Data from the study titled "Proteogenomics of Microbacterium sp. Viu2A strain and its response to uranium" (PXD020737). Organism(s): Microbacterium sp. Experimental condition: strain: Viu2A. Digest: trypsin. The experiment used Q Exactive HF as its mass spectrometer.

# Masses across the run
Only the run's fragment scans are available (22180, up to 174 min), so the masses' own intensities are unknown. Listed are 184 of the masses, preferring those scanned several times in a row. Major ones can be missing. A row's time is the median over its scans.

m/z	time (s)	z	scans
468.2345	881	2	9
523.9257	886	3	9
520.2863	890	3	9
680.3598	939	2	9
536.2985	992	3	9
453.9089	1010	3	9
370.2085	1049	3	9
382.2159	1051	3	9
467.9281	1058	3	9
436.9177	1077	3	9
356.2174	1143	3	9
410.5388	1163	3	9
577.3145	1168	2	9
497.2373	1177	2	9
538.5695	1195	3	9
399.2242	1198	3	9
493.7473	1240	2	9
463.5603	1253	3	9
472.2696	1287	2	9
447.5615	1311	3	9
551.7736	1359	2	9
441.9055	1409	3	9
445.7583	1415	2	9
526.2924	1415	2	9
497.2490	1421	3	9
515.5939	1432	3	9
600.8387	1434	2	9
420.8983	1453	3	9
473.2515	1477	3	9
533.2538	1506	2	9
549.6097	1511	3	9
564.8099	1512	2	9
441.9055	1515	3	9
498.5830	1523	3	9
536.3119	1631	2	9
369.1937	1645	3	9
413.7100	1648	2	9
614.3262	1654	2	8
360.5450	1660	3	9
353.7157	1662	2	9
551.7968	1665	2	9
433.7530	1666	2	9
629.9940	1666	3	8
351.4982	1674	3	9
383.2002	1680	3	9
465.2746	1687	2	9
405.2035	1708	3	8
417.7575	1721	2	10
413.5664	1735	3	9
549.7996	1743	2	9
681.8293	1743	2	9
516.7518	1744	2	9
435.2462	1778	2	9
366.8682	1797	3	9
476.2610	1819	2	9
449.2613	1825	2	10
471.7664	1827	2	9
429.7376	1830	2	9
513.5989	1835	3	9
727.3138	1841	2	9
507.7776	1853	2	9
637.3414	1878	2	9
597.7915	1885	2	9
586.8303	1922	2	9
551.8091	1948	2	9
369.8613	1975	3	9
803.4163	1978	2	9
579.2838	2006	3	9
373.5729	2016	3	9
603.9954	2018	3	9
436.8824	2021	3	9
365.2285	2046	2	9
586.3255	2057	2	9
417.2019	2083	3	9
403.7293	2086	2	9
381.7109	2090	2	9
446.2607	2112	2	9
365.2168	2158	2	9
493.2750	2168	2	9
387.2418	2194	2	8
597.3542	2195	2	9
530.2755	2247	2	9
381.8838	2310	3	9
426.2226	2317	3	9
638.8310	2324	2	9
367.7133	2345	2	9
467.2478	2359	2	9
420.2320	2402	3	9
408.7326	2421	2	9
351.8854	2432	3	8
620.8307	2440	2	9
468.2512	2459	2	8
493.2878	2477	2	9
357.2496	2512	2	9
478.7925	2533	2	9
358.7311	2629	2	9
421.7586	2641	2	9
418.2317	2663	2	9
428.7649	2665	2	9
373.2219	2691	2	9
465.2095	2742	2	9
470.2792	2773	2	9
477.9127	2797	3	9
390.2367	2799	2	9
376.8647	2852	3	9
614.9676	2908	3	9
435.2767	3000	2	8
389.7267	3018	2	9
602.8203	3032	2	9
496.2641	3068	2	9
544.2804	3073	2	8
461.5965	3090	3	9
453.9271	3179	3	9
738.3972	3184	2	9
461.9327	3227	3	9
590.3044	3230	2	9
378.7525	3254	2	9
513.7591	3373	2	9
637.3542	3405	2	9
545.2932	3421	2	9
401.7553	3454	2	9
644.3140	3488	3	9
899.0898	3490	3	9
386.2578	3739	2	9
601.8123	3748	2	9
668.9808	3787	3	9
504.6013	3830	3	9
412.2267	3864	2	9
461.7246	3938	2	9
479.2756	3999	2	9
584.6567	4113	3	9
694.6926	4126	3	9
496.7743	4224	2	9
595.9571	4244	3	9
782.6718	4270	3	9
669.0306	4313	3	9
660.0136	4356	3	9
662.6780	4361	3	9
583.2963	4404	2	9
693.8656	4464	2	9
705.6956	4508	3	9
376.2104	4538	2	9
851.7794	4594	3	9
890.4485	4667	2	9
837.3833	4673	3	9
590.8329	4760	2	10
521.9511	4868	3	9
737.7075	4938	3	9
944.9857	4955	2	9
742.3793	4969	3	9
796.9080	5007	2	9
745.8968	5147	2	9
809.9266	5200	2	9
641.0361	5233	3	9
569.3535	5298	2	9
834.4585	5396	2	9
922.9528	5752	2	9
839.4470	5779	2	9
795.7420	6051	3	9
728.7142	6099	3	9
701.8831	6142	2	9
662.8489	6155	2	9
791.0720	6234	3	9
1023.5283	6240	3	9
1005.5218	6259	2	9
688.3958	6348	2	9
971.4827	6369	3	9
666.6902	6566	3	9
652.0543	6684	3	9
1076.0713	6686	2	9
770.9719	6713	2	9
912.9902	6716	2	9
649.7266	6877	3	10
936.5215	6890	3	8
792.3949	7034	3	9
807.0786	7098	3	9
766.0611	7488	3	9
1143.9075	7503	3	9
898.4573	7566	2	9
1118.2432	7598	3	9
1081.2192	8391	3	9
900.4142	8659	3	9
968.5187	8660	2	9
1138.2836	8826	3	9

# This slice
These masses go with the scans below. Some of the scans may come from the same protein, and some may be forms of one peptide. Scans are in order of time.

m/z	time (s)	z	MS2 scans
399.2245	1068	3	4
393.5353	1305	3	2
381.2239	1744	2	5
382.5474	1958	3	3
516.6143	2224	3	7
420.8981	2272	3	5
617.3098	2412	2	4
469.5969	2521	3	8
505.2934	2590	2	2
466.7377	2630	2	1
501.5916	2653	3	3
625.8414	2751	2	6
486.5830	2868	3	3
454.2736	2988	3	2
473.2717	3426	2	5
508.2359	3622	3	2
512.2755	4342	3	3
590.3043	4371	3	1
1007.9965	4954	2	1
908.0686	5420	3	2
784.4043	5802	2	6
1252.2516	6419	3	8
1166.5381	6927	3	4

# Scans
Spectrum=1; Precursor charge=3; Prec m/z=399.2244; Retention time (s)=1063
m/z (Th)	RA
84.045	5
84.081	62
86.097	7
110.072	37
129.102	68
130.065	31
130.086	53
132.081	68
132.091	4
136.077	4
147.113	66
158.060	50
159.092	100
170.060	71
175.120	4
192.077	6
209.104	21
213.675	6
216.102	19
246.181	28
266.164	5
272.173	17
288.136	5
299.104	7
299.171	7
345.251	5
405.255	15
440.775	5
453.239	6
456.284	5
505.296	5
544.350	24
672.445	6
Fragment ions:
imm E-H2O 84.045
imm K-NH3 84.081
imm H 110.072
y1-H2O 129.102
y1-NH3 130.086
y1 147.113
imm W 159.092
int AH 209.104
y2 246.181
int HK 266.164
a2 288.136
int AQV 299.171
y3 345.251
y7²⁺ 405.255
y8²⁺ 440.775
y4-NH3 456.284
y9²⁺ 505.296
y5 544.350
y6 672.445
Putative peptide: WEAHKAQVVK
Assignment confidence: 99%
From: 30S ribosomal protein S1 (rpsA, A0ACD4B9M4, Microbacterium maritypicum)

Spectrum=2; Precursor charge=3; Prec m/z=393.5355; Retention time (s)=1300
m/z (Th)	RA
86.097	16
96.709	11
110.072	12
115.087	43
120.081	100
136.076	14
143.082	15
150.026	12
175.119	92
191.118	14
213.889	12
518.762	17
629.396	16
Fragment ions:
a2 115.087
imm F 120.081
b2 143.082
y1 175.119
y9²⁺ 518.762
Putative peptide: AAFADAETARR
Assignment confidence: 60%
From: AAA family ATPase (F6W70_07340, A0AAD3X4P7, Microbacterium maritypicum), if the peptide is right

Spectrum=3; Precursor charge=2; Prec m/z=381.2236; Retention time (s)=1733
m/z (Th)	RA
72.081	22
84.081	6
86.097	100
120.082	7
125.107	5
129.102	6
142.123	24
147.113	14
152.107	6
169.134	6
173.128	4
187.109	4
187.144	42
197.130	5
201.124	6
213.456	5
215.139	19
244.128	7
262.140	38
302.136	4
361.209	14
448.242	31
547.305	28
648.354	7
Fragment ions:
imm V 72.081
imm K-NH3 84.081
imm L/I 86.097
y1-H2O 129.102
y1 147.113
int TV-CO 173.128
int VS 187.109
a2 187.144
b2-H2O 197.130
int TV 201.124
b2 215.139
y2-H2O 244.128
y2 262.140
int SVD 302.136
y3 361.209
y4 448.242
y5 547.305
y6 648.354
Putative peptide: LTVSVDK
Assignment confidence: 99%
From: 50S ribosomal protein L15 (rplO, A0ACD4B4E9, Microbacterium maritypicum)

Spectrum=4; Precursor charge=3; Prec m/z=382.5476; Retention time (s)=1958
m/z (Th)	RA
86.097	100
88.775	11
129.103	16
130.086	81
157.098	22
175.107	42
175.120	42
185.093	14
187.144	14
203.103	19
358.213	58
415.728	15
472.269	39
Fragment ions:
imm L/I 86.097
int GV-CO 129.103
int GV 157.098
a2 175.107
y1 175.120
b2-H2O 185.093
b2 203.103
y6²⁺ 358.213
y7²⁺ 415.728
y8²⁺ 472.269
Putative peptide: TTLDGVEVRR
Assignment confidence: 90%
From: Phenylacetic acid degradation protein (paaE, A0A4Y4B7K5, Microbacterium maritypicum)

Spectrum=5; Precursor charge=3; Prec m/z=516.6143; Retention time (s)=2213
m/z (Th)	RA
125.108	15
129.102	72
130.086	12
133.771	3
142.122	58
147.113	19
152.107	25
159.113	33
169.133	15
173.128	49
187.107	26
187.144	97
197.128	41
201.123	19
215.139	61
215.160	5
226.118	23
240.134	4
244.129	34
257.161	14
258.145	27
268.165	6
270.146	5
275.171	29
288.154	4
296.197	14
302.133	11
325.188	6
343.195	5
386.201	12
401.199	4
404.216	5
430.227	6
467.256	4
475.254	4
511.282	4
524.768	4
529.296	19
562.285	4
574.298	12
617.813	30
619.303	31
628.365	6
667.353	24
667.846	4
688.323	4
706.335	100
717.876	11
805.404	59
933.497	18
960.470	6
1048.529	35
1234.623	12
Compared with scan 3, this peptide measures about 786.39 Da heavier. Recurring here: scan 3's b2 and y1. Moved by the same mass: that scan's y2 to 1048.529 (y10 here), y4 to 1234.623 (y12 here).
Fragment ions:
y1-H2O 129.102
y1-NH3 130.086
y1 147.113
int VS-CO 159.113
int TV-CO 173.128
int VS 187.107
a2 187.144
b2-H2O 197.128
int TV 201.123
b2 215.139
int DK 244.129
y2-H2O 257.161
y2-NH3 258.145
int TVS-H2O 270.146
y2 275.171
int TVS 288.154
b3-H2O 296.197
int SVD 302.133
int VDK 343.195
y3-H2O 386.201
y3 404.216
int SVDK 430.227
y9²⁺ 467.256
y4 475.254
y10²⁺ 524.768
y5 562.285
y11²⁺ 574.298
y12²⁺ 617.813
y6 619.303
y13²⁺ 667.353
y7-H2O 688.323
y7 706.335
y14²⁺ 717.876
y8 805.404
y9 933.497
y10 1048.529
y12 1234.623
Putative peptide: LTVSVDKVSGSAEQK
Assignment confidence: 99%
From: 50S ribosomal protein L15 (rplO, A0ACD4B4E9, Microbacterium maritypicum)

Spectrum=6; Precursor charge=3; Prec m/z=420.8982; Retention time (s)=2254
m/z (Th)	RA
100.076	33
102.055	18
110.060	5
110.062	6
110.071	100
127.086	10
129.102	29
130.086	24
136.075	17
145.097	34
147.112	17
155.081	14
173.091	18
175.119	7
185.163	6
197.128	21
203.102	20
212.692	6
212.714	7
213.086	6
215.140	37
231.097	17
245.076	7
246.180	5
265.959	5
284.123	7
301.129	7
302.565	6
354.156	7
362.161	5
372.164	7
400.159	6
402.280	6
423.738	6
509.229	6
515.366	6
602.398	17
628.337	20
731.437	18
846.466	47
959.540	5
Fragment ions:
imm E 102.055
y1-H2O 129.102
y1-NH3 130.086
a2 145.097
y1 147.112
b2-H2O 155.081
b2 173.091
y2 246.180
b3-H2O 284.123
y3 402.280
y7²⁺ 423.738
y4 515.366
y5 602.398
y6 731.437
y7 846.466
y8 959.540
Putative peptide: ATEIDESIRVK
Assignment confidence: 99%
From: 30S ribosomal protein S13 (rpsM, A0ACD4B4K8, Microbacterium maritypicum)

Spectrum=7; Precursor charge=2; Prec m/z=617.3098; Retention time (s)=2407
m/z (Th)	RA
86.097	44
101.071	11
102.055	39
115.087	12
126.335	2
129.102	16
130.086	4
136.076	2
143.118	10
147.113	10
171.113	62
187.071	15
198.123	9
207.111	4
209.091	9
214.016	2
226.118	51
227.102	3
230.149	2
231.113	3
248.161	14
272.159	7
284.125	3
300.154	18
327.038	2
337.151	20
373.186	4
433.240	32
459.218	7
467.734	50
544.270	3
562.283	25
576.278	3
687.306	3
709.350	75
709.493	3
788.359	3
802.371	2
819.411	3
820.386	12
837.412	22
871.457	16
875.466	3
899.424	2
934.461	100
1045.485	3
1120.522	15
Fragment ions:
imm L/I 86.097
imm Q 101.071
imm E 102.055
y1-H2O 129.102
y1-NH3 130.086
a2 143.118
y1 147.113
b2 171.113
int GE 187.071
int PQ-CO 198.123
int EP-H2O 209.091
int PQ 226.118
int EP 227.102
y2-H2O 230.149
y2 248.161
a3 272.159
int GEP 284.125
b3 300.154
int PQF 373.186
y4 433.240
y8-NH3²⁺ 459.218
y8²⁺ 467.734
y5-H2O 544.270
y5 562.283
int PQFEGQ 687.306
y6 709.350
y7-NH3 820.386
y7 837.412
y8 934.461
y9-H2O 1045.485
y10 1120.522
Putative peptide: LGEPQFEGQTK
Assignment confidence: 99%
From: DNA gyrase subunit B (gyrB, A0A4Y4B511, Microbacterium maritypicum)

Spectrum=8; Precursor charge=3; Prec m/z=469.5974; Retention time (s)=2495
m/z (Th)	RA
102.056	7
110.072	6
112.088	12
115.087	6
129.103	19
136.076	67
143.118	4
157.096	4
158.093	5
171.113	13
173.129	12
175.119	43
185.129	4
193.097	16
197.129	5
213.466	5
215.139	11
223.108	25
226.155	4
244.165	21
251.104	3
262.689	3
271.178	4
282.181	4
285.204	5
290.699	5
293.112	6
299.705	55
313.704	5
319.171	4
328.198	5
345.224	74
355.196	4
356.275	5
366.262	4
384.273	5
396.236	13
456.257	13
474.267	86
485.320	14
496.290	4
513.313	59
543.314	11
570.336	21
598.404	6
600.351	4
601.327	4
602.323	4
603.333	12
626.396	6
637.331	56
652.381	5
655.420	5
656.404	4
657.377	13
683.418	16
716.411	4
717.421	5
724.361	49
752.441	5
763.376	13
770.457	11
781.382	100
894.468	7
Fragment ions:
imm E 102.056
imm R-NH3 112.088
imm Y 136.076
int IG-CO 143.118
y1-NH3 158.093
int IG 171.113
y1 175.119
int SY-CO 223.108
int SY 251.104
y2-NH3 271.178
b2 285.204
int YE 293.112
b5²⁺ 313.704
y5²⁺ 319.171
y3-NH3 328.198
y3 345.224
a3 356.275
b3-H2O 366.262
b3 384.273
y4-H2O 456.257
y4 474.267
a4 485.320
b4-NH3 496.290
b4 513.313
a5 598.404
b5 626.396
y5 637.331
a6 655.420
b6 683.418
y6 724.361
b7-H2O 752.441
y7-H2O 763.376
b7 770.457
y7 781.382
y8 894.468
Putative peptide: RKVEIGSYEGIR
Assignment confidence: 75%
Next best: RKVEIGSYEGLR, 25%
The I/L forms fit the peaks equally well.
From: 30S ribosomal protein S13 (rpsM, A0ACD4B4K8, Microbacterium maritypicum)

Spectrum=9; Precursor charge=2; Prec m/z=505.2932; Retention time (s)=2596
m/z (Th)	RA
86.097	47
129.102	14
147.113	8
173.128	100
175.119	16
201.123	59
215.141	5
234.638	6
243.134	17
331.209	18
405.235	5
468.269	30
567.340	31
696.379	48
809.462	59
Fragment ions:
imm L/I 86.097
a2 173.128
y1 175.119
b2 201.123
int LE-CO 215.141
y4²⁺ 234.638
int LE 243.134
y3 331.209
y7²⁺ 405.235
y4 468.269
y5 567.340
y6 696.379
y7 809.462
Putative peptide: SLLEVHGVR
Assignment confidence: 99%
From: UDP-N-acetylglucosamine 1-carboxyvinyltransferase (murA, A0ACD4B1I0, Microbacterium maritypicum)

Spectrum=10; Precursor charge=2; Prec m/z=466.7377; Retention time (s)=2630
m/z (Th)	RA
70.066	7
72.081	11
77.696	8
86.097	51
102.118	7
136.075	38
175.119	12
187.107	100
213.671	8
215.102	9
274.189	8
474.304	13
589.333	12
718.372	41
Fragment ions:
imm V 72.081
imm L/I 86.097
y1 175.119
a2 187.107
b2 215.102
y2 274.189
y4 474.304
y5 589.333
y6 718.372
Putative peptide: DVEDSIVR
Assignment confidence: 99%
From: DNA translocase FtsK (PWF71_09565, A0AAJ5SEI1, Microbacterium maritypicum)

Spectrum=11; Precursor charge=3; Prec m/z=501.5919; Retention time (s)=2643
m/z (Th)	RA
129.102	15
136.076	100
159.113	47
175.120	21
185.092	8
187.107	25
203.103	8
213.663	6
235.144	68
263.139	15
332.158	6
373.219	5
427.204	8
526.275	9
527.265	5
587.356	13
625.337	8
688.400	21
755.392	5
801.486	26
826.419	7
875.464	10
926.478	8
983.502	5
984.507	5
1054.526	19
Fragment ions:
imm Y 136.076
int VS-CO 159.113
y1 175.120
int VS 187.107
a2 235.144
b2 263.139
b3-H2O 332.158
y3 427.204
y4 526.275
y5 625.337
y8 926.478
y9 983.502
y9 13C 984.507
y10 1054.526
Putative peptide: YVSVAGTAEVVHDR
Assignment confidence: 99%
From: Pyridoxamine 5'-phosphate oxidase family protein (PWF71_09860, A0AAJ5V905, Microbacterium maritypicum)

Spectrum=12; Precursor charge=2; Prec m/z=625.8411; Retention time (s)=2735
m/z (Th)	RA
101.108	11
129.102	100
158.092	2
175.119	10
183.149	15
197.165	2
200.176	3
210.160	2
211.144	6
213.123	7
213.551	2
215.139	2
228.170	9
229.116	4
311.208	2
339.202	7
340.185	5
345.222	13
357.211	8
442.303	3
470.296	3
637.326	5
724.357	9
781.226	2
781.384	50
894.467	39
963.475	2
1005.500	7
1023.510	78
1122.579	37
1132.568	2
Fragment ions:
a1 101.108
y1-NH3 158.092
y1 175.119
a2 200.176
b2-H2O 210.160
b2-NH3 211.144
b2 228.170
int VE 229.116
b3-H2O 339.202
b3-NH3 340.185
y3 345.222
b3 357.211
a4 442.303
b4 470.296
y5 637.326
y6 724.357
y7 781.384
y8 894.467
b9 963.475
y9-H2O 1005.500
y9 1023.510
y10 1122.579
Putative peptide: KVEIGSYEGIR
Assignment confidence: 75%
Next best: KVEIGSYEGLR, 25%
The I/L forms fit the peaks equally well.
From: 30S ribosomal protein S13 (rpsM, A0ACD4B4K8, Microbacterium maritypicum)

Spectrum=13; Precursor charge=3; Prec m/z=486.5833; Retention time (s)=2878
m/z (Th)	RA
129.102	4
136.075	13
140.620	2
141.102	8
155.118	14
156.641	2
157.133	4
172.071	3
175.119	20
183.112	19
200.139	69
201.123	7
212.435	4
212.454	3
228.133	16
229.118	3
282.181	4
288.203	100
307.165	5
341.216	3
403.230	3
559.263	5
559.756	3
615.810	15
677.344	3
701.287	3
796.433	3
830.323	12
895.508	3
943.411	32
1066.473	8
Fragment ions:
y1 175.119
a2 200.139
int DL-CO 201.123
b2 228.133
int DL 229.118
y2 288.203
b3 341.216
y3 403.230
y9²⁺ 559.263
y10²⁺ 615.810
Putative peptide: NLLEQEGRDDLR
Assignment confidence: 90%
From: Iron-sulfur cluster insertion protein ErpA (erpA, A0ACD4BA84, Microbacterium maritypicum)

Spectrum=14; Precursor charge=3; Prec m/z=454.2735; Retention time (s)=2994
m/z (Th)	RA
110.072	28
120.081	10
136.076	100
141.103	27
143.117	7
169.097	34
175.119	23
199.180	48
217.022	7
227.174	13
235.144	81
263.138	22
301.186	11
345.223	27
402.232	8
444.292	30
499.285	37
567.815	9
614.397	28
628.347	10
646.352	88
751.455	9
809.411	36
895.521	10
Fragment ions:
imm H 110.072
y1 175.119
a2 199.180
b2 227.174
y3 345.223
y4 444.292
y12²⁺ 567.815
y6 614.397
y7 751.455
y9 895.521
Putative peptide: LLPAASGHGIVVAR
Assignment confidence: 99%
From: GMP reductase (guaB1, A0AAD3ZZP7, Microbacterium maritypicum)

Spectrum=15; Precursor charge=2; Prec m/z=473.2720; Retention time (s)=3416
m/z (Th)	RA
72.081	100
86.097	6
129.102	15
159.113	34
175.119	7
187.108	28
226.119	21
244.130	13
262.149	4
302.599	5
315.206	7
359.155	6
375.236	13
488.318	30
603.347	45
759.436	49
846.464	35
Fragment ions:
imm V 72.081
imm L/I 86.097
a2 159.113
y1 175.119
b2 187.108
b3-H2O 226.119
b3 244.130
y2 262.149
int SGVD 359.155
y3 375.236
y4 488.318
y5 603.347
y7 759.436
y8 846.464
Putative peptide: VSGVDILSR
Assignment confidence: 99%
From: UDP-N-acetylglucosamine 1-carboxyvinyltransferase (murA, A0ACD4B1I0, Microbacterium maritypicum)

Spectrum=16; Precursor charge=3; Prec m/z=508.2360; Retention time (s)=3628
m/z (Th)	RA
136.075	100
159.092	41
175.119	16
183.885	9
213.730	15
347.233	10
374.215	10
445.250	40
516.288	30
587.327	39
Fragment ions:
imm Y 136.075
imm W 159.092
y1 175.119
y3 374.215
y4 445.250
y5 516.288
y6 587.327
Putative peptide: EAWEQEYAAAQAR
Assignment confidence: 90%
From: 30S ribosomal protein S1 (rpsA, A0ACD4B9M4, Microbacterium maritypicum)

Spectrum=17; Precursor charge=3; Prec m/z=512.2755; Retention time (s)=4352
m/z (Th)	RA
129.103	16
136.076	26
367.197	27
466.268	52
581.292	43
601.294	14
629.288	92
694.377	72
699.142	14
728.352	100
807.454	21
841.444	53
Fragment ions:
y1-H2O 129.103
imm Y 136.076
y3 367.197
y4 466.268
y5 581.292
a5 601.294
b5 629.288
y6 694.377
b6 728.352
y7 807.454
b7 841.444
Putative peptide: IDRDEVLLDVGYK
Assignment confidence: 99%
From: 30S ribosomal protein S1 (rpsA, A0ACD4B9M4, Microbacterium maritypicum)

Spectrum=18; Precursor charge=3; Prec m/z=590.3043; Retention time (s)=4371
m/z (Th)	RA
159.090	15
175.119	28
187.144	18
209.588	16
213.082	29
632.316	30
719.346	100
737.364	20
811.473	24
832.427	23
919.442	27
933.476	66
Fragment ions:
imm W 159.090
y1 175.119
y5 632.316
y6 719.346
b7 737.364
y7 832.427
y8 933.476
Putative peptide: AEHIGQTVTLSGWVDR
Assignment confidence: 90%
From: Aspartate--tRNA ligase (aspS, A0ACD4B8C9, Microbacterium maritypicum)

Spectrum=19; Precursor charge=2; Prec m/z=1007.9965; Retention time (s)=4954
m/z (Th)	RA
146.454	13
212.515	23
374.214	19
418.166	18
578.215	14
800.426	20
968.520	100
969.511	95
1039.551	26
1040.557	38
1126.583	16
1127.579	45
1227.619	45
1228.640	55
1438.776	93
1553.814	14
Fragment ions:
y3 374.214
b6 578.215
y7 800.426
y9 968.520
y10 1039.551
y11 1126.583
y12 1227.619
Putative peptide: SGNGFDPLTSAPAPITDAQR
Assignment confidence: 90%
From: Aspartate--tRNA ligase (aspS, A0ACD4B8C9, Microbacterium maritypicum)

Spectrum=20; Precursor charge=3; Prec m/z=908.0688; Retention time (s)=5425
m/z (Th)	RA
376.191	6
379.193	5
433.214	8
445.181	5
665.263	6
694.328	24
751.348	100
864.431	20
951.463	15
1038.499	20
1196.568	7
Fragment ions: -
Putative peptide: none found

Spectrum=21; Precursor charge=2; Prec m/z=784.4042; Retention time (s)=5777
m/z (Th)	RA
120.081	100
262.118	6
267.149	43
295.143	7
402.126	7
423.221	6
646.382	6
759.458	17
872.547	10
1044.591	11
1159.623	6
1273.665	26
Fragment ions:
imm F 120.081
int FN 262.118
a2 267.149
b2 295.143
int NDGD 402.126
y6 646.382
y7 759.458
y8 872.547
y10 1044.591
y11 1159.623
y12 1273.665
Putative peptide: FFNDGDIIEGTIVK
Assignment confidence: 90%
From: 30S ribosomal protein S1 (rpsA, A0ACD4B9M4, Microbacterium maritypicum)

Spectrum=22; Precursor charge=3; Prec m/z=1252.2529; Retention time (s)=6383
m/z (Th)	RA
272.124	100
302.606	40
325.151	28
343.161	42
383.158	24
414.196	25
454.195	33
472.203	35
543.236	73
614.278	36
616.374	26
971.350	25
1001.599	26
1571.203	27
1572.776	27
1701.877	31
Fragment ions:
b3 272.124
b4-H2O 325.151
b4 343.161
b5-H2O 454.195
b5 472.203
b6 543.236
b7 614.278
y5 616.374
Putative peptide: AAEAEAAAGDDFGGQSFTSEAAGAGTLADDEALAALREK
Assignment confidence: 60%
From: 30S ribosomal protein S1 (rpsA, A0ACD4B9M4, Microbacterium maritypicum), if the peptide is right

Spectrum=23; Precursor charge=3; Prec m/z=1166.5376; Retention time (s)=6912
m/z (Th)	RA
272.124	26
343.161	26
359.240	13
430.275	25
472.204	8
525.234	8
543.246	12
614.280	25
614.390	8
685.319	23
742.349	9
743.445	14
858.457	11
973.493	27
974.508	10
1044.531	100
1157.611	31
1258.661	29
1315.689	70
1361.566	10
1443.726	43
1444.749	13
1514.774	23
Fragment ions:
b3 272.124
b4 343.161
y3 359.240
y4 430.275
b5 472.204
b6-H2O 525.234
b6 543.246
b7 614.280
y6 614.390
b8 685.319
b9 742.349
y7 743.445
y8 858.457
y9 973.493
y10 1044.531
y11 1157.611
y12 1258.661
y13 1315.689
b15 1361.566
y15 1443.726
y16 1514.774
Putative peptide: AAEAEAAAGDDFGGQSFTSEAAGAGTLADDEALAALR
Assignment confidence: 99%
From: 30S ribosomal protein S1 (rpsA, A0ACD4B9M4, Microbacterium maritypicum)

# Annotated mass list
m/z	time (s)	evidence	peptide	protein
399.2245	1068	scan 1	WEAHKAQVVK	rpsA
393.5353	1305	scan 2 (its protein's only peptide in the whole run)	AAFADAETARR (uncertain)	AAA family ATPase (A0AAD3X4P7), if the peptide is right (rests on one peptide)
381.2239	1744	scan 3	LTVSVDK	rplO
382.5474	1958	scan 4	TTLDGVEVRR	paaE
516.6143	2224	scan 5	LTVSVDKVSGSAEQK	rplO
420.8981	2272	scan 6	ATEIDESIRVK	rpsM
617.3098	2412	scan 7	LGEPQFEGQTK	gyrB
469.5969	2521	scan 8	RKVEIGSYEGIR (I or L uncertain)	rpsM
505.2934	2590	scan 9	SLLEVHGVR	murA
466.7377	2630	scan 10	DVEDSIVR	DNA translocase FtsK (A0AAJ5SEI1)
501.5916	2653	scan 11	YVSVAGTAEVVHDR	Pyridoxamine 5'-phosphate oxidase family protein (A0AAJ5V905)
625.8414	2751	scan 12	KVEIGSYEGIR (I or L uncertain)	rpsM
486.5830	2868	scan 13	NLLEQEGRDDLR	erpA
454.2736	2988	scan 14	LLPAASGHGIVVAR	guaB1
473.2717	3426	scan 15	VSGVDILSR	murA
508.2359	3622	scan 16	EAWEQEYAAAQAR	rpsA
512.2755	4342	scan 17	IDRDEVLLDVGYK	rpsA
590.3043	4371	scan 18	AEHIGQTVTLSGWVDR	aspS
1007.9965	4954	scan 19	SGNGFDPLTSAPAPITDAQR	aspS
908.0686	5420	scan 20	unlabelled	-
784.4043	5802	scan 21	FFNDGDIIEGTIVK	rpsA
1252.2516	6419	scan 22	AAEAEAAAGDDFGGQSFTSEAAGAGTLADDEALAALREK (uncertain)	rpsA, if the peptide is right
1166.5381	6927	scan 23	AAEAEAAAGDDFGGQSFTSEAAGAGTLADDEALAALR	rpsA

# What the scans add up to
- Scans 1, 16, 17, 21 and 23: 5 peptides of 30S ribosomal protein S1 (rpsA, A0ACD4B9M4, Microbacterium maritypicum). These scans cover residues 34-60 and 417-476 of its 484 residues. Scan 22 may belong here too.
- Scans 3 and 5: 2 peptides of 50S ribosomal protein L15 (rplO, A0ACD4B4E9, Microbacterium maritypicum). These scans cover residues 188-202 of its 211 residues.
- Scans 6, 8 and 12: 3 peptides of 30S ribosomal protein S13 (rpsM, A0ACD4B4K8, Microbacterium maritypicum). These scans cover residues 36-46 and 80-91 of its 124 residues.
- Scans 9 and 15: 2 peptides of UDP-N-acetylglucosamine 1-carboxyvinyltransferase (murA, A0ACD4B1I0, Microbacterium maritypicum). These scans cover residues 72-80 and 427-435 of its 455 residues.
- Scans 18 and 19: 2 peptides of Aspartate--tRNA ligase (aspS, A0ACD4B8C9, Microbacterium maritypicum). These scans cover residues 12-27 and 560-579 of its 593 residues.